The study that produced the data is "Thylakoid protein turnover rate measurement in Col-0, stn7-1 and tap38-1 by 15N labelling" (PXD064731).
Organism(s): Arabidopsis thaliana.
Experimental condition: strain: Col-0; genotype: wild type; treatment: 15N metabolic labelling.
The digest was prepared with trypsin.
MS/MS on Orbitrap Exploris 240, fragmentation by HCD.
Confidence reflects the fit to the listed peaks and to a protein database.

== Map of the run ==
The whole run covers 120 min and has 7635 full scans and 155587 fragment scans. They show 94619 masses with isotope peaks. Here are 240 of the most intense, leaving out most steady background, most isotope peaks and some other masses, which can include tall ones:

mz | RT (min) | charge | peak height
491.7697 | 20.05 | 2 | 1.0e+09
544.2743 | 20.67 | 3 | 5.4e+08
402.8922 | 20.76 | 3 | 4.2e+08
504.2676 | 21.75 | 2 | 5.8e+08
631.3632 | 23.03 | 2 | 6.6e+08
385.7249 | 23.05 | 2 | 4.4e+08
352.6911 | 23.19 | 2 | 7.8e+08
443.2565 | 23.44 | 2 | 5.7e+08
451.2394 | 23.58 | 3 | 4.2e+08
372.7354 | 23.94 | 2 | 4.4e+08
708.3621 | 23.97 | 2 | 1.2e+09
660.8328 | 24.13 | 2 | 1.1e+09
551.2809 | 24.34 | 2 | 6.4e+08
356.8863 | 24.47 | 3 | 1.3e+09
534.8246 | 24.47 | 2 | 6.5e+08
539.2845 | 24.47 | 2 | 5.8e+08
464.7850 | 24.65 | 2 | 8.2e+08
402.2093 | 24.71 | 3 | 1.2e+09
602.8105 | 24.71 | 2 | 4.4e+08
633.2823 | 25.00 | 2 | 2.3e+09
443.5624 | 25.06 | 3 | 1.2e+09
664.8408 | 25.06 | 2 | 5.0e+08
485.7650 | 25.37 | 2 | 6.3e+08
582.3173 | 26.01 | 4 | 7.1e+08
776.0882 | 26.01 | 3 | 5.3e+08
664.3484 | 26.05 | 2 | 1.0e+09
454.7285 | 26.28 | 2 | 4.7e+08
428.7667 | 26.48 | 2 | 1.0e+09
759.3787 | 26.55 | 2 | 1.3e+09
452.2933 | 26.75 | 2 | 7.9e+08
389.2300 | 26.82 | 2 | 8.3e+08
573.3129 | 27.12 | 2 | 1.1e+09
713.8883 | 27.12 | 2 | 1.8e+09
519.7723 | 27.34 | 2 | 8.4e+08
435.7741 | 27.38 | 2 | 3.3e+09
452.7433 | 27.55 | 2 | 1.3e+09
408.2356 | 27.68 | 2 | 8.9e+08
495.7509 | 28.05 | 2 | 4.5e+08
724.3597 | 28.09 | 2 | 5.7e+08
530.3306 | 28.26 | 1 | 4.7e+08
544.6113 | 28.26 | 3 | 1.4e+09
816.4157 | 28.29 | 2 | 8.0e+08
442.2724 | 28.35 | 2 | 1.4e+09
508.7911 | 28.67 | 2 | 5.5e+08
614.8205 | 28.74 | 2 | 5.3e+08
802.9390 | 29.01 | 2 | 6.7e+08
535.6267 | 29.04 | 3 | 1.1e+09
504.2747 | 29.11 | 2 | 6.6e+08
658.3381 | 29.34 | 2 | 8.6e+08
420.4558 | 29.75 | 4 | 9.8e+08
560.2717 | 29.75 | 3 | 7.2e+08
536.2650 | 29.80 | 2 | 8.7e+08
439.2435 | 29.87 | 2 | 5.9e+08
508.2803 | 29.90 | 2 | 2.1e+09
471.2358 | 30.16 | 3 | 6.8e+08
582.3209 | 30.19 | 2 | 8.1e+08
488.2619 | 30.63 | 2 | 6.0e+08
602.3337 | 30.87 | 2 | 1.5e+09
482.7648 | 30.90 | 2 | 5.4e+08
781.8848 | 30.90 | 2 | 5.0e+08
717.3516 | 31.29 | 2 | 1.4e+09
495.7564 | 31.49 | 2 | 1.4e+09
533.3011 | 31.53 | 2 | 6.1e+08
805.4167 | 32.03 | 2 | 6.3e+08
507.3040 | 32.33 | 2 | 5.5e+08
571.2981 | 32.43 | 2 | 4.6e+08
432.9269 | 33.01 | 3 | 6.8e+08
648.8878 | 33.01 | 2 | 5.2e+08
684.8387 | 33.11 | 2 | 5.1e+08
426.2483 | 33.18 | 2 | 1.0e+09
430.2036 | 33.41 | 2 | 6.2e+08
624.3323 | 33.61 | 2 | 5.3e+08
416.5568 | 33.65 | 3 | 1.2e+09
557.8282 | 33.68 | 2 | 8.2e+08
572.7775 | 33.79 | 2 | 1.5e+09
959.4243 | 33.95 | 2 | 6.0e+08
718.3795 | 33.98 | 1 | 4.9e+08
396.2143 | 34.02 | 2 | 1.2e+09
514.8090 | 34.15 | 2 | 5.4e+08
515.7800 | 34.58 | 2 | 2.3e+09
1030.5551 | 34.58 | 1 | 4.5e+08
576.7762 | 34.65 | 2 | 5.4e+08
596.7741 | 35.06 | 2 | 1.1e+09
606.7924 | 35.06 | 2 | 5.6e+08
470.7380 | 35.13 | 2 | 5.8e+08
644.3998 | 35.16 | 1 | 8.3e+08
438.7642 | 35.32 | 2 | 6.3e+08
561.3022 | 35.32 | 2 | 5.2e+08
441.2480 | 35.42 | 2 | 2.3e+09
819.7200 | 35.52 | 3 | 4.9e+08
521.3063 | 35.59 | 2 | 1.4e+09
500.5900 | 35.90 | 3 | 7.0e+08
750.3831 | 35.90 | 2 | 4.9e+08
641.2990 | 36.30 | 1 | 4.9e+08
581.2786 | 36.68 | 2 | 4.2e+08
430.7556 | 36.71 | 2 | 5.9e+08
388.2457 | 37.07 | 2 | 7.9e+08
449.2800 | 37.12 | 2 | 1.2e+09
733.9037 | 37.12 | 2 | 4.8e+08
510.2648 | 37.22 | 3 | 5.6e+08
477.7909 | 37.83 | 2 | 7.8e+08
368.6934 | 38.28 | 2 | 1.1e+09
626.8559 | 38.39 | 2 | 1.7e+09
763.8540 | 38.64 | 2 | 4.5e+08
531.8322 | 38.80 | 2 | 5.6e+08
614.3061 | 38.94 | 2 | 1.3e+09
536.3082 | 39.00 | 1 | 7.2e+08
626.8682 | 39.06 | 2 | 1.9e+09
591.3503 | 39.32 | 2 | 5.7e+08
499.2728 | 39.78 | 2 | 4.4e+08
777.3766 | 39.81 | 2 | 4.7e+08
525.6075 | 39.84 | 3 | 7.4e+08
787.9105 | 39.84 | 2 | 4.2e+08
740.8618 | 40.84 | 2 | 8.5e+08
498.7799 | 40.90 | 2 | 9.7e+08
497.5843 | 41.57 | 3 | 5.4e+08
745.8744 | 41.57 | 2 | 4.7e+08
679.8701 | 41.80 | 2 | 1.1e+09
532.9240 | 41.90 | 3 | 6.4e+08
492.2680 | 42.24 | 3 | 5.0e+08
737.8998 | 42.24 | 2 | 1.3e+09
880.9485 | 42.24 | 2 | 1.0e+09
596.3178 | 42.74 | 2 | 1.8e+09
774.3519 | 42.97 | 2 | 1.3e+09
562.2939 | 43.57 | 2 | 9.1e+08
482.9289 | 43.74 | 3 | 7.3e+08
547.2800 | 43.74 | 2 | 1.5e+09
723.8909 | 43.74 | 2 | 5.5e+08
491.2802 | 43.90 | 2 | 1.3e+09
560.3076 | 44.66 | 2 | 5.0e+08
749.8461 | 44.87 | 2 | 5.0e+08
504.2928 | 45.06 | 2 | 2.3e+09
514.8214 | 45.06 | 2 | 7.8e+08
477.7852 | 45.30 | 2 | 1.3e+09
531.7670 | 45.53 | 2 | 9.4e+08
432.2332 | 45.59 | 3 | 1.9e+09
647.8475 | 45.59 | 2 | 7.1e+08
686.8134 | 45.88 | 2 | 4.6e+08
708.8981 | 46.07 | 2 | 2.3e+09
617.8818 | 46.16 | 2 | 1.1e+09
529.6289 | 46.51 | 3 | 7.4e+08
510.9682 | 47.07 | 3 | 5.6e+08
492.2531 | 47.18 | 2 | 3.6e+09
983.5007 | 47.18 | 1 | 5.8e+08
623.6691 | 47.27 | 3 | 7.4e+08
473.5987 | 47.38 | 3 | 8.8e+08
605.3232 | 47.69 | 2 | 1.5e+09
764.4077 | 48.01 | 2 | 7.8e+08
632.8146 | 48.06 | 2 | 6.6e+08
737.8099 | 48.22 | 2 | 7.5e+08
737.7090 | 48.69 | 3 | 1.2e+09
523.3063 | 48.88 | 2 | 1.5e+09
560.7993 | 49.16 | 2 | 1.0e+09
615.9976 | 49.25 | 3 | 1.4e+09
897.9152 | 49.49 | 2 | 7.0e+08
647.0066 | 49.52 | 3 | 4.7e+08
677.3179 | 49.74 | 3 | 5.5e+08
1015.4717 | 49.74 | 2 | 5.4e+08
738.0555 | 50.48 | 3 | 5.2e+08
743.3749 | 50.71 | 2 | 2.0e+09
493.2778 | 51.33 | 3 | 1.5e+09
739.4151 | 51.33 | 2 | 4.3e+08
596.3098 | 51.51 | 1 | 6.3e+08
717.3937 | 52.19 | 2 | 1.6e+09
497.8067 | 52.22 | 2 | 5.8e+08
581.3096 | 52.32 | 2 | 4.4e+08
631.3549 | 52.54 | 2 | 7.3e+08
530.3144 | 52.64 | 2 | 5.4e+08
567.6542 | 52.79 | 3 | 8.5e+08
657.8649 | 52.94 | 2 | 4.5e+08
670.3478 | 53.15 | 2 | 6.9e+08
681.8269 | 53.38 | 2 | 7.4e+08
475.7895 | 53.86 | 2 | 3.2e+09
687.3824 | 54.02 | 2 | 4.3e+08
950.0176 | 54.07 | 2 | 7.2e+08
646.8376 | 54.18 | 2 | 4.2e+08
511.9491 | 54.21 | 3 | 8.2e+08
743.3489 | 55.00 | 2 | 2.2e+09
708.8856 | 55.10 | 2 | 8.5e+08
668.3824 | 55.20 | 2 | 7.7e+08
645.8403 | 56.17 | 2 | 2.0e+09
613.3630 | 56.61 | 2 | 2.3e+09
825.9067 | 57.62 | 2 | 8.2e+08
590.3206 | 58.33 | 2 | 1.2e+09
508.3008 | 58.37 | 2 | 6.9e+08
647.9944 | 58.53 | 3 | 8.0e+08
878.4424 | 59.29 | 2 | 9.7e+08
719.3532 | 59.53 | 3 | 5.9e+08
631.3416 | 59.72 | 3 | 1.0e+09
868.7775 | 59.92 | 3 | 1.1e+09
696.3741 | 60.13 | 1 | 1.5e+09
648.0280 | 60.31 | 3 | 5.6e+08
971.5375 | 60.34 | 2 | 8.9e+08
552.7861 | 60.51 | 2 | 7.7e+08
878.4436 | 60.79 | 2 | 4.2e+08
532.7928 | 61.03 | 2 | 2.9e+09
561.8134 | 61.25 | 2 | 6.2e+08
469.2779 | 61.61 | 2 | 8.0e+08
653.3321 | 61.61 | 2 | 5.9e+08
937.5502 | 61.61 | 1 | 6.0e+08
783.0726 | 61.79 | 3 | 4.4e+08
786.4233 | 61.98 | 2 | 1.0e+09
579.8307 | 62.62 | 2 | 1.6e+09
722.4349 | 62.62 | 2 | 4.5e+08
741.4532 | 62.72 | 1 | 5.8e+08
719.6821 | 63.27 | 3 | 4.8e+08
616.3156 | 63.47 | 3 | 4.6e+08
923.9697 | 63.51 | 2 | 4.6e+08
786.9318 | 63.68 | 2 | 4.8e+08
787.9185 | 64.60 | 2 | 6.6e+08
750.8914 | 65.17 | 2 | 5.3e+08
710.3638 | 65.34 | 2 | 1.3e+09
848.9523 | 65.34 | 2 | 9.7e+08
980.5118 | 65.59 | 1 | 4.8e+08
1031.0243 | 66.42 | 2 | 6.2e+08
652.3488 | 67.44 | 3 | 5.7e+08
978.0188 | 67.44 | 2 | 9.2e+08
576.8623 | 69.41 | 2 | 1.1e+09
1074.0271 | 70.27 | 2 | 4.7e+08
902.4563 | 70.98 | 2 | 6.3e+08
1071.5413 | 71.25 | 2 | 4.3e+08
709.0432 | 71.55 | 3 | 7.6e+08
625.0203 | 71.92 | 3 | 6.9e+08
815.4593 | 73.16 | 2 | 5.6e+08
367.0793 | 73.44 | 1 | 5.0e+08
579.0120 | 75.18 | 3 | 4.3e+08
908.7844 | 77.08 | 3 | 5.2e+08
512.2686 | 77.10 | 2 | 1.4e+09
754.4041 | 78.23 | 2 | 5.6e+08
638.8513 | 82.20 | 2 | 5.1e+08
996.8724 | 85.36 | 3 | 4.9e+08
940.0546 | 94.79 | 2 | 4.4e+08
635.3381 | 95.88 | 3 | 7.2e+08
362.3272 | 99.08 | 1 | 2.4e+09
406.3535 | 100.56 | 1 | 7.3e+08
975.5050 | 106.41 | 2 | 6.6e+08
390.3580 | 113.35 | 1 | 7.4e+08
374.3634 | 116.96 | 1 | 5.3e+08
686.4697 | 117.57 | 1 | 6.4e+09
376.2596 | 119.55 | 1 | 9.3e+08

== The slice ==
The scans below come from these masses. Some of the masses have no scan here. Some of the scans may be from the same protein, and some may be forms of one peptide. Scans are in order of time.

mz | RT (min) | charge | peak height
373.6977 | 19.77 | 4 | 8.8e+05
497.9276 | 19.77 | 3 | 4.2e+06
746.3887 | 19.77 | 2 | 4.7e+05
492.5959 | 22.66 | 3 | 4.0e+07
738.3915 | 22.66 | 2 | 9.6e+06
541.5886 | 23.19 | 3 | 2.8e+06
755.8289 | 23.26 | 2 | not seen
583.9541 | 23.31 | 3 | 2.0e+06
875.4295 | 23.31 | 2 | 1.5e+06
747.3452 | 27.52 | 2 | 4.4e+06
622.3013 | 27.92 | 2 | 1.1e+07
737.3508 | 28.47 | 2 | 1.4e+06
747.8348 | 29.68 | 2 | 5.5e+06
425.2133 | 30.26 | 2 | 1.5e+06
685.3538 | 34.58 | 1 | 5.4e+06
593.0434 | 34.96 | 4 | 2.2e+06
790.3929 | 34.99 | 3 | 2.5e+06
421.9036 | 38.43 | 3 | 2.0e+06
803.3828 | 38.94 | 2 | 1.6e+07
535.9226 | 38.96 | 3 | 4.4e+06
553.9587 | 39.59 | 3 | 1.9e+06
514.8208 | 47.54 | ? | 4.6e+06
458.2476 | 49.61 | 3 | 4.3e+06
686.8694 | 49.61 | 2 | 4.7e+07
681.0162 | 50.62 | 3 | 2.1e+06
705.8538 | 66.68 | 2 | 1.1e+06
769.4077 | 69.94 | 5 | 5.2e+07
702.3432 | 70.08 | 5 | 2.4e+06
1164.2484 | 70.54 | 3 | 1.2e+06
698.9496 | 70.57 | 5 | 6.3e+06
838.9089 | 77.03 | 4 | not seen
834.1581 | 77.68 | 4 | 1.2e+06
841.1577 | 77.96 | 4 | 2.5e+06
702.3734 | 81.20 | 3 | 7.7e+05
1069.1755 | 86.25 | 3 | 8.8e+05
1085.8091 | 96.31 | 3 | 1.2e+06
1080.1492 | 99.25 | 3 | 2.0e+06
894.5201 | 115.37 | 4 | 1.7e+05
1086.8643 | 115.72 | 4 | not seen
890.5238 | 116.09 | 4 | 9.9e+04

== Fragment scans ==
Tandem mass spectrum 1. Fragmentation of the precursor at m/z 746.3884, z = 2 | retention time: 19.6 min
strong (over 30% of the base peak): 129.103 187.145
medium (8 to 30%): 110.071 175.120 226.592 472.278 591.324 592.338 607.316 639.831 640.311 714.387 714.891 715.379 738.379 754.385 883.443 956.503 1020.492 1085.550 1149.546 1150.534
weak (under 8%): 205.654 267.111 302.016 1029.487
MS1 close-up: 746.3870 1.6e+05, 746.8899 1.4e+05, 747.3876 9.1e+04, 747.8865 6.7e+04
Fragment ions: y1 +R at 175.120; y5 at 591.324; y6 +Y at 754.385; y7 +E at 883.443; y8 +H at 1020.492; y9 +E at 1149.546; b4 at 472.278; b6 +HE at 738.379; y8-CH4SO at 956.503; a2 at 187.145; p-CH4SO++ at 714.387; immonium H at 110.071; p-CH4SO++ 13C at 714.891
Candidate: TLKEHEYIGM[Oxidation]VR (confidence 0.99)
From: Geranylgeranyl diphosphate reductase, chloroplastic (CHLP, Q9CA67)

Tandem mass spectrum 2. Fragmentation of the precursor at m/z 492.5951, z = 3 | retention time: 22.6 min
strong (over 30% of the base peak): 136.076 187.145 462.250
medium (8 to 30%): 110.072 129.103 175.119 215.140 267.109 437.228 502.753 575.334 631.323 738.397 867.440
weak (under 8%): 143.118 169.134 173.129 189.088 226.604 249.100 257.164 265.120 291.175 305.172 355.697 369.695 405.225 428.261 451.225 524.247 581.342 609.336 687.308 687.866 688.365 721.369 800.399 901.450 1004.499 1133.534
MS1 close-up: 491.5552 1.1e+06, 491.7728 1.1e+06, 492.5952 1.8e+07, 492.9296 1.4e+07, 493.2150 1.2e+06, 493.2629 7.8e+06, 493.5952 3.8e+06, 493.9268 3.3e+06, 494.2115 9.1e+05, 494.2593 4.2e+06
Against scan 1, this peptide measures about 16.00 Da lighter. The peaks in common include that scan's y1. Moved by the same mass: scan 1's y5 to 575.334, y6 to 738.397, y7 to 867.440, y8 to 1004.499, y9 to 1133.534.
Fragment ions: y1 +R at 175.119; y3 +MV at 405.225; y4 +G at 462.250; y5 +I at 575.334; y6 +Y at 738.397; y7 +E at 867.440; y8 +H at 1004.499; y8++ at 502.753; y9 +E at 1133.534; y10++ +K at 631.323; y11++ +L at 687.866; b2 +TL at 215.140; b5 +KEH at 609.336; b5++ at 305.172; b6++ +E at 369.695; b7 +Y at 901.450; b7++ at 451.225; y2-NH3 at 257.164; y6-NH3 at 721.369; a2 at 187.145; a5 at 581.342; int(EH-H2O) at 249.100; int(EH) at 267.109; int(KEHE) at 524.247; immonium H at 110.072; immonium Y at 136.076; y11++ 13C at 688.365
Candidate: TLKEHEYIGMVR (confidence 0.99)
From: Geranylgeranyl diphosphate reductase, chloroplastic (CHLP, Q9CA67)

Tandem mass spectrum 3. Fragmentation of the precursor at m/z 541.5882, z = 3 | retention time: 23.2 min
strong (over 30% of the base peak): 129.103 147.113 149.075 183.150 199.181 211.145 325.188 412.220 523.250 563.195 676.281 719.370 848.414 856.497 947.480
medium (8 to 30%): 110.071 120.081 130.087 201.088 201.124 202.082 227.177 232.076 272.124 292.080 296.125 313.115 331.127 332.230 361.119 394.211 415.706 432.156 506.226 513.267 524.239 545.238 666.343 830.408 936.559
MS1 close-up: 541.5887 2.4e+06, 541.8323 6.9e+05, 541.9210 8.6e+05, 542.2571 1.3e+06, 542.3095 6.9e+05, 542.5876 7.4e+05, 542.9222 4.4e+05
Fragment ions: y1 +K at 147.113; y3 +GK at 332.230; y7 at 719.370; y8 +E at 848.414; y9 +V at 947.480; y13++ at 666.343; b2 +MC[Carbamidomethyl] at 292.080; b5 +AEA at 563.195; b6 +I at 676.281; y1-H2O at 129.103; y1-NH3 at 130.087; y8-H2O at 830.408; y8-H2O++ at 415.706; int(AEA) at 272.124; int(SQN[Deamidated]-H2O) at 313.115; int(SQN[Deamidated]) at 331.127; int(C[Carbamidomethyl]AE) at 361.119; int(C[Carbamidomethyl]AEA) at 432.156
Candidate: MC[Carbamidomethyl]AEAIVEGSQN[Deamidated]GKK (confidence 0.90)
From: Geranylgeranyl diphosphate reductase, chloroplastic (CHLP, Q9CA67)

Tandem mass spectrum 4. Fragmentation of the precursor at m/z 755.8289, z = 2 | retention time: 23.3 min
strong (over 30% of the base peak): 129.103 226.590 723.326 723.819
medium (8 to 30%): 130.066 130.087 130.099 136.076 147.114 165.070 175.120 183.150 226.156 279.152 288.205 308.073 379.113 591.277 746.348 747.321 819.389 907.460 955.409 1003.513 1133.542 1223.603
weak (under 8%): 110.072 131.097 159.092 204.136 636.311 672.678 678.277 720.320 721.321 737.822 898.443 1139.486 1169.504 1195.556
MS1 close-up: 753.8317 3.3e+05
Fragment ions: y1 +K at 147.114; y2 +G at 204.136; y6 at 591.277; y7 +E at 720.320; y8 +V at 819.389; y10 +AI at 1003.513; b2 +M[Oxidation]C[Carbamidomethyl] at 308.073; b3 +A at 379.113; y1-H2O at 129.103; y1-NH3 at 130.087; p-NH3++ at 747.321
Candidate: M[Oxidation]C[Carbamidomethyl]AEAIVEGSQN[Deamidated]GK (confidence 0.85); M[Oxidation]C[Carbamidomethyl]AEAIVEGSQ[Deamidated]NGK (confidence 0.10)
From: Geranylgeranyl diphosphate reductase, chloroplastic (CHLP, Q9CA67)

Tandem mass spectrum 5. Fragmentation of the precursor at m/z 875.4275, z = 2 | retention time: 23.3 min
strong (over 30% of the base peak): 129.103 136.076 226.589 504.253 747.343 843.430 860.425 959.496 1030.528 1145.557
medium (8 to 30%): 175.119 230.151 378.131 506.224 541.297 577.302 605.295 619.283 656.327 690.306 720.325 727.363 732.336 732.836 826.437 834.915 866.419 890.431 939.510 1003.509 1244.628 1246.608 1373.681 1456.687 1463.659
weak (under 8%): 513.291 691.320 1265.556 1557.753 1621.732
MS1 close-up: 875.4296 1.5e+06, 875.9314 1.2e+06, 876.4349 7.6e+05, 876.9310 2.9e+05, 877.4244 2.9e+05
Fragment ions: y1 +R at 175.119; y5 at 504.253; y6 +D at 619.283; y7 +A at 690.306; y8 +G at 747.343; y9 +I at 860.425; y10 +V at 959.496; y11 +A at 1030.528; y12 +D at 1145.557; y13 +V at 1244.628; y14 +E at 1373.681; y16 +TM[Oxidation] at 1621.732; b2 +KT at 230.151; b4 +M[Oxidation]E at 506.224; b5 +V at 605.295; b6 +D at 720.325; b8 +AV at 890.431; b9 +I at 1003.509; b12 +GAD at 1246.608; y16-CH4SO at 1557.753; b5-CH4SO at 541.297; b6-CH4SO at 656.327; b7-CH4SO at 727.363; b8-CH4SO at 826.437; b9-CH4SO at 939.510; a5 at 577.302; p-CH4SO++ at 843.430; p-H2O++ at 866.419; int(TM[Oxidation]E) at 378.131
Candidate: KTM[Oxidation]EVDAVIGADGANSR (confidence 0.99)
From: Geranylgeranyl diphosphate reductase, chloroplastic (CHLP, Q9CA67)

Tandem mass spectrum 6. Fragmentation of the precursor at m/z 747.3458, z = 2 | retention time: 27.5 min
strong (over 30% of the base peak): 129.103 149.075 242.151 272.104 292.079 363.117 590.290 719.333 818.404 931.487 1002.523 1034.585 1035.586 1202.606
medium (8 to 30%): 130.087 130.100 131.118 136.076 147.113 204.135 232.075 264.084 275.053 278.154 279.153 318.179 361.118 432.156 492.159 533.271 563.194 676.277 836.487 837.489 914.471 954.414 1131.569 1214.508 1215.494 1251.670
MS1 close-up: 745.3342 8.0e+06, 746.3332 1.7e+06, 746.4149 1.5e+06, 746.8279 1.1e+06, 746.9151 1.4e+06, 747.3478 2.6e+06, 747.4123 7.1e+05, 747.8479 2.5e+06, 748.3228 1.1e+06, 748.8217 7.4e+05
Against scan 3, this peptide measures about 129.07 Da lighter. Recurring here: that scan's b2, b5, b6 and y1. Shifted by that mass: that scan's y7 to 590.290 (y6 here), y8 to 719.333 (y7 here), y9 to 818.404 (y8 here).
Fragment ions: y1 +K at 147.113; y2 +G at 204.135; y3 +N at 318.179; y5 +SQ at 533.271; y6 +G at 590.290; y7 +E at 719.333; y8 +V at 818.404; y9 +I at 931.487; y10 +A at 1002.523; y11 +E at 1131.569; y12 +A at 1202.606; b2 +MC[Carbamidomethyl] at 292.079; b3 +A at 363.117; b4 +E at 492.159; b5 +A at 563.194; b6 +I at 676.277; y1-H2O at 129.103; y1-NH3 at 130.087; a2 at 264.084; int(C[Carbamidomethyl]A) at 232.075; int(C[Carbamidomethyl]AE) at 361.118; int(C[Carbamidomethyl]AEA) at 432.156
Candidate: MC[Carbamidomethyl]AEAIVEGSQNGK (confidence 0.99)
From: Geranylgeranyl diphosphate reductase, chloroplastic (CHLP, Q9CA67)

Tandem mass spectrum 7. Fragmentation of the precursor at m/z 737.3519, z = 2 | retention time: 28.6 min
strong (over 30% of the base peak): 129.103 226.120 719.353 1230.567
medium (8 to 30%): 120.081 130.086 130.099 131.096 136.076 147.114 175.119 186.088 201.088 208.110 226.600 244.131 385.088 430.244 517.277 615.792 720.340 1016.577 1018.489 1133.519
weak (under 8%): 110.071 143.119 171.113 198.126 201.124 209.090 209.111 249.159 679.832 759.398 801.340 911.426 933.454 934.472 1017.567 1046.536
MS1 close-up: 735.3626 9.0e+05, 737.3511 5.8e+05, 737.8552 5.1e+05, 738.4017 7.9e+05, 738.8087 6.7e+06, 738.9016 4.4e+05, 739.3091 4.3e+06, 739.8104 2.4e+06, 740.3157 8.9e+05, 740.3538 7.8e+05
Fragment ions: y1 +K at 147.114; y3 +PW at 430.244; y4 +S at 517.277; y6 +EI at 759.398; y9 +GSD at 1018.489; y10 +D at 1133.519; y11 +P at 1230.567; y11++ at 615.792; y12++ +K at 679.832; b2 +DK at 244.131; y1-H2O at 129.103; y1-NH3 at 130.086; b2-H2O at 226.120
Candidate: DKPDGSDEISPWK (confidence 0.99)
From: Nucleusenvelope protein (At2g43630, Q8VYY8)

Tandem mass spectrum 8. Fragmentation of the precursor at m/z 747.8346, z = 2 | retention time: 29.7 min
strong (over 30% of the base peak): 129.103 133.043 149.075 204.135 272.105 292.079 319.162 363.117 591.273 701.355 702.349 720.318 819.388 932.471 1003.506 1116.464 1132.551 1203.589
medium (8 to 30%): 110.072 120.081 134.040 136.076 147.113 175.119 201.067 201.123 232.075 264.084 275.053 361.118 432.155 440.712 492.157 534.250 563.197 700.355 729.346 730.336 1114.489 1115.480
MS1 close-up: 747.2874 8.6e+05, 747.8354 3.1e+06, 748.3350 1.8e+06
Relative to scan 6, this peptide measures about 0.98 Da heavier. The peaks in common include scan 6's b2, b3, b4, b5, y1 and y2. Shifted by that mass: scan 6's y3 to 319.162, y5 to 534.250, y6 to 591.273, y7 to 720.318, y8 to 819.388.
Fragment ions: y1 +K at 147.113; y2 +G at 204.135; y3 +N[Deamidated] at 319.162; y5 +SQ at 534.250; y6 +G at 591.273; y7 +E at 720.318; y8 +V at 819.388; y9 +I at 932.471; y10 +A at 1003.506; y11 +E at 1132.551; y12 +A at 1203.589; b2 +MC[Carbamidomethyl] at 292.079; b3 +A at 363.117; b4 +E at 492.157; b5 +A at 563.197; y1-H2O at 129.103; a2 at 264.084; int(C[Carbamidomethyl]A) at 232.075; int(C[Carbamidomethyl]AE) at 361.118; int(C[Carbamidomethyl]AEA) at 432.155; immonium C(cam) at 133.043
Candidate: MC[Carbamidomethyl]AEAIVEGSQN[Deamidated]GK (confidence 0.98)
From: Geranylgeranyl diphosphate reductase, chloroplastic (CHLP, Q9CA67)

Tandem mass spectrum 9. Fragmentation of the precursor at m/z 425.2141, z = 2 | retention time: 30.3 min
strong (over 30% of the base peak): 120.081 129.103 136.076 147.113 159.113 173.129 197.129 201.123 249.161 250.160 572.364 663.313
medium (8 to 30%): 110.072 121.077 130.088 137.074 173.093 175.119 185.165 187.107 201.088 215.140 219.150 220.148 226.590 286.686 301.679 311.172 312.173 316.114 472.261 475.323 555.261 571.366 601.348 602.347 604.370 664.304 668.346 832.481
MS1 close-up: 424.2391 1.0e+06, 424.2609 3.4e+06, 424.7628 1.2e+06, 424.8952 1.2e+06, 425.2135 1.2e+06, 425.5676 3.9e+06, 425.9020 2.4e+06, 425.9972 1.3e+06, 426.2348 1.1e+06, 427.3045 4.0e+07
Fragment ions: none
Candidate: unassigned

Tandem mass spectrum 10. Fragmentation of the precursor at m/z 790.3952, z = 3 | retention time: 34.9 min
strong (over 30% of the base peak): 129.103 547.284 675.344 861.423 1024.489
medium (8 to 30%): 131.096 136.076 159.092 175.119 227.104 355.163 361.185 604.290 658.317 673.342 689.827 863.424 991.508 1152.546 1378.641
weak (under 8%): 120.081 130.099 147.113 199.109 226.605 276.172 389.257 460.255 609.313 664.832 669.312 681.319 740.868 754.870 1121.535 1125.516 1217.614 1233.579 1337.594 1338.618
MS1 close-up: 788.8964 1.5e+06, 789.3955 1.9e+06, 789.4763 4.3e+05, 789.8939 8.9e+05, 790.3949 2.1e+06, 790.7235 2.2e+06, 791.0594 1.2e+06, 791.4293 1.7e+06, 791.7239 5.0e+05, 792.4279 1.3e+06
Fragment ions: y1 +R at 175.119; y3 +GE at 361.185; y4 +V at 460.255; y5 +S at 547.284; y6 +Q at 675.344; y7 +W at 861.423; y8 +Y at 1024.489; y9 +Q at 1152.546; y11 +PE at 1378.641; y11++ at 689.827; b2 +KF at 276.172; b3 +I at 389.257; b8 at 991.508; b10 +PE at 1217.614; b10++ at 609.313; b11++ +Q at 673.342; b12++ +Y at 754.870; y6-NH3 at 658.317; y11-NH3++ at 681.319; b11-NH3++ at 664.832; int(EP-CO) at 199.109; int(EP) at 227.104; int(PEQ) at 355.163; immonium F at 120.081; immonium Y at 136.076; immonium W at 159.092
Candidate: KFITKDEEPEQYWQSVGER (confidence 0.99)
From: Expressed protein (At2g05310, Q9SJ31)

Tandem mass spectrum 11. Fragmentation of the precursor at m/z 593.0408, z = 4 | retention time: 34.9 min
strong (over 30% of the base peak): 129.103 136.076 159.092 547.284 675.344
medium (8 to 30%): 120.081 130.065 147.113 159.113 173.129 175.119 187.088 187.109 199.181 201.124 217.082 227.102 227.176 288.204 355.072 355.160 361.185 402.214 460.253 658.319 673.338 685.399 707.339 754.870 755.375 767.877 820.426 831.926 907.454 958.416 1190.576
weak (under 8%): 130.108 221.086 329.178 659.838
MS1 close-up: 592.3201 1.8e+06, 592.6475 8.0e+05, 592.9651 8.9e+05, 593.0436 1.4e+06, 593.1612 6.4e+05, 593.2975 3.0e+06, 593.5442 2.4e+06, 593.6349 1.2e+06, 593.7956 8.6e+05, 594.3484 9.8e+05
The same neutral mass as scan 10, in a different charge state and at about the same time. The peaks in common include scan 10's b11++, b12++, y1, y3, y4, y5 and y6.
Fragment ions: y1 +R at 175.119; y3 +GE at 361.185; y4 +V at 460.253; y5 +S at 547.284; y6 +Q at 675.344; b11++ at 673.338; b12++ +Y at 754.870; y6-NH3 at 658.319; int(SV-CO) at 159.113; int(SV) at 187.109; int(EP) at 227.102; int(PEQ) at 355.160; immonium F at 120.081; immonium Y at 136.076; immonium W at 159.092; b12++ 13C at 755.375
Candidate: KFITKDEEPEQYWQSVGER (confidence 0.90)
From: Expressed protein (At2g05310, Q9SJ31)

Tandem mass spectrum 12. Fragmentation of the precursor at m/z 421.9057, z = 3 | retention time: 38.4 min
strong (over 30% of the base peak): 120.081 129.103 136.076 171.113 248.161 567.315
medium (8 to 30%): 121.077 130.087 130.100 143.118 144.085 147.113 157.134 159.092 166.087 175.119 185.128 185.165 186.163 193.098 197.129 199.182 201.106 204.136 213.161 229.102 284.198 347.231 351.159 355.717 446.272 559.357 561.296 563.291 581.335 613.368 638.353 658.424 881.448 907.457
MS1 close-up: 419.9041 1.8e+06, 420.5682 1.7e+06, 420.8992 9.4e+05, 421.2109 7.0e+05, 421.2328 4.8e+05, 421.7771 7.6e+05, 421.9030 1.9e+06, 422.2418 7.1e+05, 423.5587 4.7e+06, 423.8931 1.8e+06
Fragment ions: y1 +K at 147.113; y2 +T at 248.161; y3 +V at 347.231; y5 +GY at 567.315; y6 +A at 638.353; b2 +VA at 171.113; b3 +L at 284.198; y1-H2O at 129.103; y1-NH3 at 130.087; a2 at 143.118; immonium Y at 136.076
Candidate: VALVGDAAGYVTK (confidence 0.99)
From: Geranylgeranyl diphosphate reductase, chloroplastic (CHLP, Q9CA67)

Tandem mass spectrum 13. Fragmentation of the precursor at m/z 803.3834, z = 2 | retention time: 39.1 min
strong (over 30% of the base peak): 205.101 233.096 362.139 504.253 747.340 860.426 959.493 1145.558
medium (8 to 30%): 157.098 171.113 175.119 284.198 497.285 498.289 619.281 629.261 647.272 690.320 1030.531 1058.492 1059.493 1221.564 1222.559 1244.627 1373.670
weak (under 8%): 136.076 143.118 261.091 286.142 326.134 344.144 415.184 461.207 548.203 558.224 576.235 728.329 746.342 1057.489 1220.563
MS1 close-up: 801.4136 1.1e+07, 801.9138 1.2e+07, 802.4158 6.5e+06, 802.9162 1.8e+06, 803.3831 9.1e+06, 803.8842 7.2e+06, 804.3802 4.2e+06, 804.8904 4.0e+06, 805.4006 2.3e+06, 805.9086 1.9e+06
Against scan 5, this peptide measures about 144.09 Da lighter. Recurring here: that scan's y7, y8, y9, y10, y11, y12, y13 and y14. Shifted by that mass: that scan's b4 to 362.139 (b3 here), b5 to 461.207 (b4 here), b6 to 576.235 (b5 here), b8 to 746.342 (b7 here).
Fragment ions: y1 +R at 175.119; y5 at 504.253; y6 +D at 619.281; y7 +A at 690.320; y8 +G at 747.340; y9 +I at 860.426; y10 +V at 959.493; y11 +A at 1030.531; y12 +D at 1145.558; y13 +V at 1244.627; y14 +E at 1373.670; b2 +TM at 233.096; b3 +E at 362.139; b4 +V at 461.207; b5 +D at 576.235; b6 +A at 647.272; b7 +V at 746.342; b5-H2O at 558.224; b6-H2O at 629.261; b7-H2O at 728.329; a2 at 205.101; int(AV-CO) at 143.118; int(AV) at 171.113; int(ME) at 261.091; int(AVI) at 284.198; int(VDA) at 286.142; int(EVD-H2O) at 326.134; int(EVD) at 344.144; int(EVDA) at 415.184
Candidate: TMEVDAVIGADGANSR (confidence 0.99)
From: Geranylgeranyl diphosphate reductase, chloroplastic (CHLP, Q9CA67)

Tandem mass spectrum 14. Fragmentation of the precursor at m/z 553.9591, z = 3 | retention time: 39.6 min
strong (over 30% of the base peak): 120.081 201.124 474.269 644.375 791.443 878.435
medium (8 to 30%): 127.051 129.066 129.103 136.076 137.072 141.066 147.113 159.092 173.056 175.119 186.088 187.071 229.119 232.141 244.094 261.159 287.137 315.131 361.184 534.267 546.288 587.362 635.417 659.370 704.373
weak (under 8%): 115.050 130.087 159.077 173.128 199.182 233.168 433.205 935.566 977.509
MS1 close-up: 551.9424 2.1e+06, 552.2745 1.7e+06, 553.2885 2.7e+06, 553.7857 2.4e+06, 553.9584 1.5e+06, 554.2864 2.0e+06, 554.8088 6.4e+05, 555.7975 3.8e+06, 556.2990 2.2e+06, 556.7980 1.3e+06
Fragment ions: y1 +R at 175.119; y3 +EE at 433.205; y4 +L at 546.288; y5 +L at 659.370; y2-NH3 at 287.137
Candidate: GKIDSN[Deamidated]GVASALLEER (confidence 0.65)
From: Mitochondrial import receptor subunit TOM40-1 (TOM40-1, Q9LHE5), if the peptide is right

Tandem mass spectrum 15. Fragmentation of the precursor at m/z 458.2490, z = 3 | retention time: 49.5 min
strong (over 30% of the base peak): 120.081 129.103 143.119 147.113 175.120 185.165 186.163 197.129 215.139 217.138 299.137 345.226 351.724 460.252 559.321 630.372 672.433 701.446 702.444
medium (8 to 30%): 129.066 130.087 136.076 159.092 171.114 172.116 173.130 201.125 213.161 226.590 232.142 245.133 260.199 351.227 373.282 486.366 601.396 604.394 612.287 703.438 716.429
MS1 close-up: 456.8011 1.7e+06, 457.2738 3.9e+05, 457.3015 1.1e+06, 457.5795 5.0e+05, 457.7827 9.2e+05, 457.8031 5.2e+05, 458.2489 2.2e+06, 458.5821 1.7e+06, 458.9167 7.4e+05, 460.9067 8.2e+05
Fragment ions: y1 +R at 175.120; y2 +G at 232.142; y3 +I at 345.226; y4 +D at 460.252; y5 +V at 559.321; b2 +MI at 245.133; b6-H2O at 612.287; a2 at 217.138; int(PSN) at 299.137
Candidate: MISPSNIAVDIGR (confidence 0.99)
From: Geranylgeranyl diphosphate reductase, chloroplastic (CHLP, Q9CA67)

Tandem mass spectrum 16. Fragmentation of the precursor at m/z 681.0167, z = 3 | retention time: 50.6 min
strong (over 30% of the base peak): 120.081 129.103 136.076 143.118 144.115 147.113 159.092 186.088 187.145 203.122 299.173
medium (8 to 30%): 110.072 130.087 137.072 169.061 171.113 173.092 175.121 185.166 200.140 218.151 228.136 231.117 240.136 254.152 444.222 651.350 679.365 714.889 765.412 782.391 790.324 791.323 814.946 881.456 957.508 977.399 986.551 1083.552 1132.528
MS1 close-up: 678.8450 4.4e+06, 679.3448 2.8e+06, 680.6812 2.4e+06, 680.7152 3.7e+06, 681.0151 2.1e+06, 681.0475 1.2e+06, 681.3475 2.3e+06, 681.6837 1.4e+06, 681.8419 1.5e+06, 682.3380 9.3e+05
Fragment ions: y1 +K at 147.113; y5 at 651.350; y6 +M at 782.391; y7 +V at 881.456; b2 +MV at 231.117; y1-H2O at 129.103; y1-NH3 at 130.087; a2 at 203.122; int(GAV) at 228.136; int(QVA) at 299.173; immonium Y at 136.076
Candidate: MVASGQVASTGAVVMNYVQK as its M+1 isotope (confidence 0.90)
From: Mitochondrial import receptor subunit TOM40-1 (TOM40-1, Q9LHE5)

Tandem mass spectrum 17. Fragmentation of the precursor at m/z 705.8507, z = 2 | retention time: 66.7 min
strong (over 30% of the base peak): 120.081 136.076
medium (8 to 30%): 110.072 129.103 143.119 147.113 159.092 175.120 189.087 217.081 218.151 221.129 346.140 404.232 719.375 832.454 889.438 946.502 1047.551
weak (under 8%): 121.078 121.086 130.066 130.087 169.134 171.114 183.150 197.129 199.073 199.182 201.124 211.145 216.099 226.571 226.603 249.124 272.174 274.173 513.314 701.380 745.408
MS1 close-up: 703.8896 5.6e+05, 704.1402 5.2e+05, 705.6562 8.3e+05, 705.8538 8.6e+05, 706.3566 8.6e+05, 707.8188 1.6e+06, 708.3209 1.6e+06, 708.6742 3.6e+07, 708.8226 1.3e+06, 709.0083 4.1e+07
Fragment ions: y1 +K at 147.113; y2 +A at 218.151; y3 +W at 404.232; y6 +SDI at 719.375; y7 +L at 832.454; y8 +N at 946.502; y9 +T at 1047.551; b2 +DT at 217.081; y1-H2O at 129.103; y1-NH3 at 130.087; y2-NH3 at 201.124; b2-H2O at 199.073; b3-H2O at 346.140; a2 at 189.087; int(TN) at 216.099; int(TF-CO) at 221.129; int(TF) at 249.124; immonium F at 120.081; immonium W at 159.092; immonium F 13C at 121.086
Candidate: DTFTNLSDIWAK (confidence 0.99)
From: Ras-related protein RABC1 (RABC1, O23657)

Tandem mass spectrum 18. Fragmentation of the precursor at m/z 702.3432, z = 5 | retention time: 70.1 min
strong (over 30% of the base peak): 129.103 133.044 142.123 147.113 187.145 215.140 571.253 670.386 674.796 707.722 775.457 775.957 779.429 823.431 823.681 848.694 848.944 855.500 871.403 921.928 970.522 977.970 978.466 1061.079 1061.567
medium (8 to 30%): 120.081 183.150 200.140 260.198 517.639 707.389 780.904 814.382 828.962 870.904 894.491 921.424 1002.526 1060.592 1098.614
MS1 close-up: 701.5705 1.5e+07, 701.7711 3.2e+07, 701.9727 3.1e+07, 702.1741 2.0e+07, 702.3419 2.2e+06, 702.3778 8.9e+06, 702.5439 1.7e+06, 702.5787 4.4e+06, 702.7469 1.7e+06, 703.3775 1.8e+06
Fragment ions: y13++ at 779.429; y14++ +V at 828.962; y15++ +M at 894.491; b12++ at 674.796; immonium F at 120.081; immonium C(cam) at 133.044
Candidate: KM[Oxidation]DNC[Carbamidomethyl]KPC[Carbamidomethyl]GGAIPLC[Carbamidomethyl]MVGEFNLPLDIIDRR as its M+2 isotope (confidence 0.45); KM[Oxidation]DN[Deamidated]C[Carbamidomethyl]KPC[Carbamidomethyl]GGAIPLC[Carbamidomethyl]MVGEFNLPLDIIDRR as its M+1 isotope (confidence 0.10)
From: Geranylgeranyl diphosphate reductase, chloroplastic (CHLP, Q9CA67), if the peptide is right

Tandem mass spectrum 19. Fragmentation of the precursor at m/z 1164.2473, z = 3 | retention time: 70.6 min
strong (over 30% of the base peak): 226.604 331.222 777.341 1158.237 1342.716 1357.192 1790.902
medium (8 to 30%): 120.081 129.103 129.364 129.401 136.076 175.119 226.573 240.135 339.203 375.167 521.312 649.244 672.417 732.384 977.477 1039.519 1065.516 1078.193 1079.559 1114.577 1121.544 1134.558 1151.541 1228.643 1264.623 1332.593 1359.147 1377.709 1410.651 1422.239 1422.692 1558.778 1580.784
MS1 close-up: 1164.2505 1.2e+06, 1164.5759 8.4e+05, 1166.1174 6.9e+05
Fragment ions: y1 +R at 175.119; y2 +R at 331.222; y5 +IID at 672.417; y18++ at 1079.559; y22++ at 1228.643; y24++ +PC[Carbamidomethyl] at 1357.192; b3 +KMD at 375.167; b5 +NC[Carbamidomethyl] at 649.244; b6 +K at 777.341; b12 at 1332.593; p-NH3+++ at 1158.237; int(GAIP) at 339.203; immonium F at 120.081
Candidate: KMDNC[Carbamidomethyl]KPC[Carbamidomethyl]GGAIPLC[Carbamidomethyl]MVGEFNLPLDIIDRR as its M+1 isotope (confidence 0.90)
From: Geranylgeranyl diphosphate reductase, chloroplastic (CHLP, Q9CA67)

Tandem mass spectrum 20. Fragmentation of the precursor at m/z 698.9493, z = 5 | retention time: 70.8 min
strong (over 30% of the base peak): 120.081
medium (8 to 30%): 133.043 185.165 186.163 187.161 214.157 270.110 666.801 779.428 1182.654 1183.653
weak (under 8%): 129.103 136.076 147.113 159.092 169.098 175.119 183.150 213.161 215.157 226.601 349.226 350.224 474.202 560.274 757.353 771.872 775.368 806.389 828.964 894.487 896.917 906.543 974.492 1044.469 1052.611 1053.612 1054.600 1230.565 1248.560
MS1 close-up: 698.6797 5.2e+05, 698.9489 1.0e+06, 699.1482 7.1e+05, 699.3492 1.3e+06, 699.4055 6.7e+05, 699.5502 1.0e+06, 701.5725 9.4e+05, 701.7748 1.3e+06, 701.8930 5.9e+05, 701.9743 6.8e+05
Fragment ions: y1 +R at 175.119; y13++ at 779.428; y14++ +V at 828.964; y15++ +M at 894.487; y16++ +C[Carbamidomethyl] at 974.492; b12++ at 666.801; b14++ +PL at 771.872; immonium F at 120.081; immonium C(cam) at 133.043
Candidate: KMDNC[Carbamidomethyl]KPC[Carbamidomethyl]GGAIPLC[Carbamidomethyl]MVGEFNLPLDIIDRR as its M+1 isotope (confidence 0.60)
From: Geranylgeranyl diphosphate reductase, chloroplastic (CHLP, Q9CA67), if the peptide is right

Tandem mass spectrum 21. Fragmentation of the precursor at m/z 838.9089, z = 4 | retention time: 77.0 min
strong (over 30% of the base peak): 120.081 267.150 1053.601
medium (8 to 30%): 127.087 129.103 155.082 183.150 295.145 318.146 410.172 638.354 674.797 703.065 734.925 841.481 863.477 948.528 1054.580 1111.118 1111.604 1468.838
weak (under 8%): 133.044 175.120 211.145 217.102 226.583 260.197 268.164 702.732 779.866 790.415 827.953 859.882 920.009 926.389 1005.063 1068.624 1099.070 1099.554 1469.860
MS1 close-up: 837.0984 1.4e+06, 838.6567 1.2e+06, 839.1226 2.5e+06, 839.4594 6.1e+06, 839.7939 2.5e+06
Fragment ions: y1 +R at 175.120; y7 at 841.481; b12++ at 674.797; b14++ +PL at 779.866; b15++ +C[Carbamidomethyl] at 859.882; immonium F at 120.081; immonium C(cam) at 133.044
Candidate: KM[Oxidation]DNC[Carbamidomethyl]KPC[Carbamidomethyl]GGAIPLC[Carbamidomethyl]MVGEFNLPLDIIDR as its M+3 isotope (confidence 0.55)
From: Geranylgeranyl diphosphate reductase, chloroplastic (CHLP, Q9CA67), if the peptide is right

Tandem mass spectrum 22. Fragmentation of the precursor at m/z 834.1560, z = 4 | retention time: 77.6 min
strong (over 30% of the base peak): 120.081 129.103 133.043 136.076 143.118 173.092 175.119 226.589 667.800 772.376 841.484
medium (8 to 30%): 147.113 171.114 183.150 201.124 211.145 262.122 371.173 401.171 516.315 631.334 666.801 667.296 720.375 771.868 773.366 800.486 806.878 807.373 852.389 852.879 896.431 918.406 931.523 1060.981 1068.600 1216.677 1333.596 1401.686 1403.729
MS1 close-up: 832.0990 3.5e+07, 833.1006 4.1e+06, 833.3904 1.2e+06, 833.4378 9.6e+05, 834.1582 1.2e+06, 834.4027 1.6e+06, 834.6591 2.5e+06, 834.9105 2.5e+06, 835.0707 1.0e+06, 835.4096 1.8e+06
Fragment ions: y1 +R at 175.119; y4 +IID at 516.315; y5 +D at 631.334; y7 +PL at 841.484; y9 +NL at 1068.600; y15++ at 896.431; b12++ at 666.801; b14++ +PL at 771.868; int(PLC[Carbamidomethyl]) at 371.173; immonium F at 120.081; immonium C(cam) at 133.043
Candidate: KMDNC[Carbamidomethyl]KPC[Carbamidomethyl]GGAIPLC[Carbamidomethyl]MVGEFNLPLDIIDR (confidence 0.90)
From: Geranylgeranyl diphosphate reductase, chloroplastic (CHLP, Q9CA67)

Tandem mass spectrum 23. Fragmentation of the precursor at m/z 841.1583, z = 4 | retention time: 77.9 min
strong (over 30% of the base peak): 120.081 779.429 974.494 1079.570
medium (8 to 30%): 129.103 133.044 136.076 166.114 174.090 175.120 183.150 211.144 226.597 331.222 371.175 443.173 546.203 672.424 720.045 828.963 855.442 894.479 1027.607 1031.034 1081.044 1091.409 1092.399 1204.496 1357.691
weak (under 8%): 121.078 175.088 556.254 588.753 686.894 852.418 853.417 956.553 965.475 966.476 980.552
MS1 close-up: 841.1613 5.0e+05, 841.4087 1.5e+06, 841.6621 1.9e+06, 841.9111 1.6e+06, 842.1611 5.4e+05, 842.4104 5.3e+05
Fragment ions: y1 +R at 175.120; y2 +R at 331.222; y2++ at 166.114; y5 +IID at 672.424; y13++ at 779.429; y14++ +V at 828.963; y15++ +M at 894.479; y16++ +C[Carbamidomethyl] at 974.494; y17++ +L at 1031.034; y18++ +P at 1079.570; y18+++ at 720.045; b10 at 1091.409; b10++ at 546.203; b11 +I at 1204.496; y8-NH3 at 980.552; int(IP-CO) at 183.150; int(IP) at 211.144; int(PLC[Carbamidomethyl]) at 371.175; int(PC[Carbamidomethyl]GGA) at 443.173; int(PC[Carbamidomethyl]GGAI) at 556.254; immonium F at 120.081; immonium C(cam) at 133.044
Candidate: MDNC[Carbamidomethyl]KPC[Carbamidomethyl]GGAIPLC[Carbamidomethyl]MVGEFNLPLDIIDRR (confidence 0.90)
From: Geranylgeranyl diphosphate reductase, chloroplastic (CHLP, Q9CA67)

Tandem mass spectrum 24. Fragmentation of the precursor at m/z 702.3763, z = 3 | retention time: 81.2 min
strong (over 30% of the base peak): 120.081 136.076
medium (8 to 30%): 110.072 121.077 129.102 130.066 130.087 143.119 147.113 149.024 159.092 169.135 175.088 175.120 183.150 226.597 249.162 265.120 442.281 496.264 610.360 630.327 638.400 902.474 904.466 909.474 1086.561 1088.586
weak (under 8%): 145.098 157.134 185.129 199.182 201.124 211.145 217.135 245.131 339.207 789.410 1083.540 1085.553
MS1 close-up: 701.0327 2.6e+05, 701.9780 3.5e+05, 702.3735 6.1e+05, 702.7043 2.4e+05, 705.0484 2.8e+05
Fragment ions: y1 +R at 175.120; y4 +PSH at 496.264; y7 +WQV at 909.474; b9 at 1083.540; b8-H2O at 902.474; immonium H at 110.072; immonium Y at 136.076; immonium W at 159.092
Candidate: HNIAELLEYLWQVPSHR (confidence 0.90)
From: Probable ubiquitin conjugation factor E4 (PUB1, Q9LF41)

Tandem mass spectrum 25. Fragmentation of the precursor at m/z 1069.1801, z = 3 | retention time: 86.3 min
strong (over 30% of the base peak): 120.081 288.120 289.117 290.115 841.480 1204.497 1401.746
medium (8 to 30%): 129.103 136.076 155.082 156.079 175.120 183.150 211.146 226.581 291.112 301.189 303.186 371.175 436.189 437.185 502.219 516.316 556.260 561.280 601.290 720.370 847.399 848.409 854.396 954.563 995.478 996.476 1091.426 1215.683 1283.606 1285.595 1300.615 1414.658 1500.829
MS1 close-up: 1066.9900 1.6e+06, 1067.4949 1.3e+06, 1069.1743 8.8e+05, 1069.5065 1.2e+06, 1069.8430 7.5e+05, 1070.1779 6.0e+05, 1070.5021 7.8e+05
Against scan 22, the neutral mass is about 128.08 Da lighter. Recurring here: that scan's y1, y4 and y7.
Fragment ions: y1 +R at 175.120; y4 +IID at 516.316; y7 +PLD at 841.480; y8 +L at 954.563; y10 +FN at 1215.683; y12 +GE at 1401.746; y13 +V at 1500.829; b10 at 1091.426; b11 +I at 1204.497; int(PLC[Carbamidomethyl]) at 371.175; int(PLC[Carbamidomethyl]M) at 502.219; int(PC[Carbamidomethyl]GGAI) at 556.260; int(PLC[Carbamidomethyl]MV) at 601.290; immonium F at 120.081
Candidate: MDNC[Carbamidomethyl]KPC[Carbamidomethyl]GGAIPLC[Carbamidomethyl]MVGEFNLPLDIIDR (confidence 0.90)
From: Geranylgeranyl diphosphate reductase, chloroplastic (CHLP, Q9CA67)

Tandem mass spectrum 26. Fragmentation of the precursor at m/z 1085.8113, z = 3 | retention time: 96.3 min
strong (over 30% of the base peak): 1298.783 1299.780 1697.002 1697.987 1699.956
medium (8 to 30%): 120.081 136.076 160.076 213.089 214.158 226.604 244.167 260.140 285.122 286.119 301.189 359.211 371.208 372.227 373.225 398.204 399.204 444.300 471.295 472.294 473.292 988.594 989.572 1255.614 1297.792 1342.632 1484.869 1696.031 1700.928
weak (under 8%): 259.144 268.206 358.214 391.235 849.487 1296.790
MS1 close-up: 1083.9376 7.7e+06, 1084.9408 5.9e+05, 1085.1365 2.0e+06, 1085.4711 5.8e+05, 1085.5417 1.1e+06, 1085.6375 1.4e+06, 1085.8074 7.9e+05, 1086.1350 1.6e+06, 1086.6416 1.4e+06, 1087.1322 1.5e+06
Fragment ions: y2 +PK at 244.167; y3 +F at 391.235; y10 at 1255.614; y11 +S at 1342.632; y3-H2O at 373.225; y4-H2O at 472.294; immonium F at 120.081; immonium Y at 136.076
Candidate: MTYYEDLAEM[Oxidation]YVGDDVSPDFYGWVFPK as its M+2 isotope (confidence 0.50); M[Oxidation]TYYEDLAEMYVGDDVSPDFYGWVFPK as its M+2 isotope (confidence 0.10)
From: Geranylgeranyl diphosphate reductase, chloroplastic (CHLP, Q9CA67), if the peptide is right

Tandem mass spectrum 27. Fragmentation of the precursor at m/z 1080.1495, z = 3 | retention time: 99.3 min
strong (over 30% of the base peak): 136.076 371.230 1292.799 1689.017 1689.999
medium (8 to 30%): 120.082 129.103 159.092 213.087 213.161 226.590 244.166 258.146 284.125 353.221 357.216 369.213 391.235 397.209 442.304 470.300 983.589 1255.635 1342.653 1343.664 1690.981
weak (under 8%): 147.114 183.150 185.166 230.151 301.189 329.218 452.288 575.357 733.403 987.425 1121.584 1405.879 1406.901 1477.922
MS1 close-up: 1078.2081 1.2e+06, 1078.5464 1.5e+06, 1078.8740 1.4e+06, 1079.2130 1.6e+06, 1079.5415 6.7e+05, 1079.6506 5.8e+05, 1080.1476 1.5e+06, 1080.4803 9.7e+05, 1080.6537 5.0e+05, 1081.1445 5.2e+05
Fragment ions: y1 +K at 147.114; y2 +P at 244.166; y3 +F at 391.235; y6 +GWV at 733.403; y10 at 1255.635; y11 +S at 1342.653; b8 at 987.425; y1-H2O at 129.103; immonium F at 120.082; immonium Y at 136.076; immonium W at 159.092; y11 13C at 1343.664
Candidate: MTYYEDLAEMYVGDDVSPDFYGWVFPK as its M+1 isotope (confidence 0.90)
From: Geranylgeranyl diphosphate reductase, chloroplastic (CHLP, Q9CA67)

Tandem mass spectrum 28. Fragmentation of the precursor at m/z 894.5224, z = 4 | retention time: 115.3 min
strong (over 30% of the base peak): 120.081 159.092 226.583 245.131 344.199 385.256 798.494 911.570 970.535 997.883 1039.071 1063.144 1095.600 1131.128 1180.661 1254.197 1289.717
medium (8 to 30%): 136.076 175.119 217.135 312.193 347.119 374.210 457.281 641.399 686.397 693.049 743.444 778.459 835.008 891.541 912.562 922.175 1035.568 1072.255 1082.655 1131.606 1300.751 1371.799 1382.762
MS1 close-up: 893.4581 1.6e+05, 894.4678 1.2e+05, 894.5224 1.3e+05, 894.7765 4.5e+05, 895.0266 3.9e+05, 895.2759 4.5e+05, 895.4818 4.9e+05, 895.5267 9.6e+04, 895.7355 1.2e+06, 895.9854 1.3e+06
Fragment ions: y1 +R at 175.119; y3 +PI at 385.256; y9 at 1082.655; y11 +FA at 1300.751; y12 +A at 1371.799; y12++ at 686.397; y14++ +AI at 778.459; y15++ +L at 835.008; y16++ +I at 891.541; y19++ +PFV at 1063.144; b3 +TPL at 312.193; b8 at 911.570; int(PFV) at 344.199; int(LPY) at 374.210; int(PFVI) at 457.281; immonium F at 120.081; immonium Y at 136.076; immonium W at 159.092
Candidate: TPLPYIIIFGM[Oxidation]STPFVILAIAFANGWIKVPIR (confidence 0.90)
From: Expressed protein (At2g05310, Q9SJ31)

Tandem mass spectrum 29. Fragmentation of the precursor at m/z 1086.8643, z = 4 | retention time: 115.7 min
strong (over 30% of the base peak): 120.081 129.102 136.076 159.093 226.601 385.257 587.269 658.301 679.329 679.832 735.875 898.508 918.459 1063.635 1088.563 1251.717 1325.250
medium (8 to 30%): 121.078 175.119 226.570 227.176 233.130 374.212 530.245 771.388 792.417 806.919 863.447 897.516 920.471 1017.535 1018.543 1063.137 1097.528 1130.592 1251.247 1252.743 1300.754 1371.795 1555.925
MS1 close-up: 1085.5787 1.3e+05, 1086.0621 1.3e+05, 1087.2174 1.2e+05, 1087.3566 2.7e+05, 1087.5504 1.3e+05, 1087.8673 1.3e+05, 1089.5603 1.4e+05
Compared with scan 28, this peptide measures about 769.37 Da heavier. Recurring here: scan 28's y1, y3, y11, y12 and y19++.
Fragment ions: y1 +R at 175.119; y3 +PI at 385.257; y11 at 1300.754; y12 +A at 1371.795; y14 +AI at 1555.925; y19++ at 1063.137; b10 at 1097.528; b12++ +PY at 679.329; b13++ +I at 735.875; b14++ +I at 792.417; int(LPY) at 374.212; immonium F at 120.081; immonium Y at 136.076; immonium W at 159.093; b12++ 13C at 679.832; y19++ 13C at 1063.635
Candidate: EGENPMKTPLPYIIIFGMSTPFVILAIAFANGWIKVPIR (confidence 0.90)
From: Expressed protein (At2g05310, Q9SJ31)

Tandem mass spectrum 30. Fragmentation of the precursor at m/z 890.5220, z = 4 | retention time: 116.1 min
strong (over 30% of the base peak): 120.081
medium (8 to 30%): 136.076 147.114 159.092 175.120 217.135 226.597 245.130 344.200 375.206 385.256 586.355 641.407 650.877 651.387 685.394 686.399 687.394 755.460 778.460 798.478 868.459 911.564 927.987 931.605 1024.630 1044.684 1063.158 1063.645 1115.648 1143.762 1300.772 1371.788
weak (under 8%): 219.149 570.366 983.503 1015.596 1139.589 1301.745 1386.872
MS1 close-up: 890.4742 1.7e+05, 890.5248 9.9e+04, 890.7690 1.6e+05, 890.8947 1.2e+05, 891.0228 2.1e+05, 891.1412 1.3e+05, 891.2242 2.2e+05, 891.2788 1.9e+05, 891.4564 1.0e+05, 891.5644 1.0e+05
Compared with scan 28, the neutral mass is about 16.00 Da lighter. Recurring here: that scan's b8, y1, y3, y11, y12, y12++ and y14++.
Fragment ions: y1 +R at 175.120; y3 +PI at 385.256; y11 at 1300.772; y11++ at 650.877; y12 +A at 1371.788; y12++ at 686.399; y14++ +AI at 778.460; b6 at 685.394; b7 +I at 798.478; b8 +I at 911.564; b10 +FG at 1115.648; int(PF-CO) at 217.135; int(PF) at 245.130; int(PFV) at 344.200; int(PFVIL) at 570.366; int(PFVILA) at 641.407; immonium F at 120.081; immonium Y at 136.076; immonium W at 159.092
Candidate: TPLPYIIIFGMSTPFVILAIAFANGWIKVPIR (confidence 0.90)
From: Expressed protein (At2g05310, Q9SJ31)

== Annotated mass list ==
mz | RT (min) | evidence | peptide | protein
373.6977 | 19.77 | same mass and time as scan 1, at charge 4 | TLKEHEYIGM[Oxidation]VR | CHLP
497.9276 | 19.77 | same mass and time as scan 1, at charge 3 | TLKEHEYIGM[Oxidation]VR | CHLP
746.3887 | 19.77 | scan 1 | TLKEHEYIGM[Oxidation]VR | CHLP
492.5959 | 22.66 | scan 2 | TLKEHEYIGMVR | CHLP
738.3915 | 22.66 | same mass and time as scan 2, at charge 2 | TLKEHEYIGMVR | CHLP
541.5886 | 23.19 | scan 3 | MC[Carbamidomethyl]AEAIVEGSQN[Deamidated]GKK | CHLP
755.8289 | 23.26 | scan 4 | M[Oxidation]C[Carbamidomethyl]AEAIVEGSQN[Deamidated]GK (site uncertain) | CHLP
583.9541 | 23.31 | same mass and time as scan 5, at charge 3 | KTM[Oxidation]EVDAVIGADGANSR | CHLP
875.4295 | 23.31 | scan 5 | KTM[Oxidation]EVDAVIGADGANSR | CHLP
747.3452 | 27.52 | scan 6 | MC[Carbamidomethyl]AEAIVEGSQNGK | CHLP
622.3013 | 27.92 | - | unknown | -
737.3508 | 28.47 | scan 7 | DKPDGSDEISPWK | Nucleusenvelope protein (Q8VYY8)
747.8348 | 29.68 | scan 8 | MC[Carbamidomethyl]AEAIVEGSQN[Deamidated]GK | CHLP
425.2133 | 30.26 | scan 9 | unknown | -
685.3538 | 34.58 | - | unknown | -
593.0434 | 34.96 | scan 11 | KFITKDEEPEQYWQSVGER | Expressed protein (Q9SJ31)
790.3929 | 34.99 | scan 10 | KFITKDEEPEQYWQSVGER | Expressed protein (Q9SJ31)
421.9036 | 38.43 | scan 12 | VALVGDAAGYVTK | CHLP
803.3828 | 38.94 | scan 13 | TMEVDAVIGADGANSR | CHLP
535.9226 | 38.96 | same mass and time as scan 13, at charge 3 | TMEVDAVIGADGANSR | CHLP
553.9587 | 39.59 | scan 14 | GKIDSN[Deamidated]GVASALLEER (uncertain) | TOM40-1, if the peptide is right
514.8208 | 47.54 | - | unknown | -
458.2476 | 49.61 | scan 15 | MISPSNIAVDIGR | CHLP
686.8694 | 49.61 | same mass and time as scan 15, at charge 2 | MISPSNIAVDIGR | CHLP
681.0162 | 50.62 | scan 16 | MVASGQVASTGAVVMNYVQK as its M+1 isotope | TOM40-1
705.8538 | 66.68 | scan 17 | DTFTNLSDIWAK | RABC1
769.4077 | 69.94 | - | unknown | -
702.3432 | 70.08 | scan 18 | KM[Oxidation]DNC[Carbamidomethyl]KPC[Carbamidomethyl]GGAIPLC[Carbamidomethyl]MVGEFNLPLDIIDRR as its M+2 isotope (only a guess) | CHLP, if the peptide is right
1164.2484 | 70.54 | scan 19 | KMDNC[Carbamidomethyl]KPC[Carbamidomethyl]GGAIPLC[Carbamidomethyl]MVGEFNLPLDIIDRR as its M+1 isotope | CHLP
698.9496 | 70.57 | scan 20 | KMDNC[Carbamidomethyl]KPC[Carbamidomethyl]GGAIPLC[Carbamidomethyl]MVGEFNLPLDIIDRR as its M+1 isotope (uncertain) | CHLP, if the peptide is right
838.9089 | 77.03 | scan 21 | KM[Oxidation]DNC[Carbamidomethyl]KPC[Carbamidomethyl]GGAIPLC[Carbamidomethyl]MVGEFNLPLDIIDR as its M+3 isotope (uncertain) | CHLP, if the peptide is right
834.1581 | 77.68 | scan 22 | KMDNC[Carbamidomethyl]KPC[Carbamidomethyl]GGAIPLC[Carbamidomethyl]MVGEFNLPLDIIDR | CHLP
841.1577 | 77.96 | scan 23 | MDNC[Carbamidomethyl]KPC[Carbamidomethyl]GGAIPLC[Carbamidomethyl]MVGEFNLPLDIIDRR | CHLP
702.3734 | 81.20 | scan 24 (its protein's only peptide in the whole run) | HNIAELLEYLWQVPSHR | PUB1 (rests on one peptide)
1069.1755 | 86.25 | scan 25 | MDNC[Carbamidomethyl]KPC[Carbamidomethyl]GGAIPLC[Carbamidomethyl]MVGEFNLPLDIIDR | CHLP
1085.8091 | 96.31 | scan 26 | MTYYEDLAEM[Oxidation]YVGDDVSPDFYGWVFPK as its M+2 isotope (uncertain) | CHLP, if the peptide is right
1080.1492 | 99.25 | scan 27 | MTYYEDLAEMYVGDDVSPDFYGWVFPK as its M+1 isotope | CHLP
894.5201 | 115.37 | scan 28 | TPLPYIIIFGM[Oxidation]STPFVILAIAFANGWIKVPIR | Expressed protein (Q9SJ31)
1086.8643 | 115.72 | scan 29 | EGENPMKTPLPYIIIFGMSTPFVILAIAFANGWIKVPIR | Expressed protein (Q9SJ31)
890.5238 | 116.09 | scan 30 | TPLPYIIIFGMSTPFVILAIAFANGWIKVPIR | Expressed protein (Q9SJ31)

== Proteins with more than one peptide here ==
- Scans 1, 2, 3, 4, 5, 6, 8, 12, 13, 15, 19, 22, 23, 25 and 27: 12 peptides of Geranylgeranyl diphosphate reductase, chloroplastic (CHLP, Q9CA67). These scans cover residues 87-116, 122-146, 201-217, 244-270, 328-340 and 355-369 of its 467 residues. Scans 18, 20, 21 and 26 may belong here too.
- Scans 10, 11, 28, 29 and 30: 3 peptides of Expressed protein (At2g05310, Q9SJ31). These scans cover residues 68-125 of its 125 residues.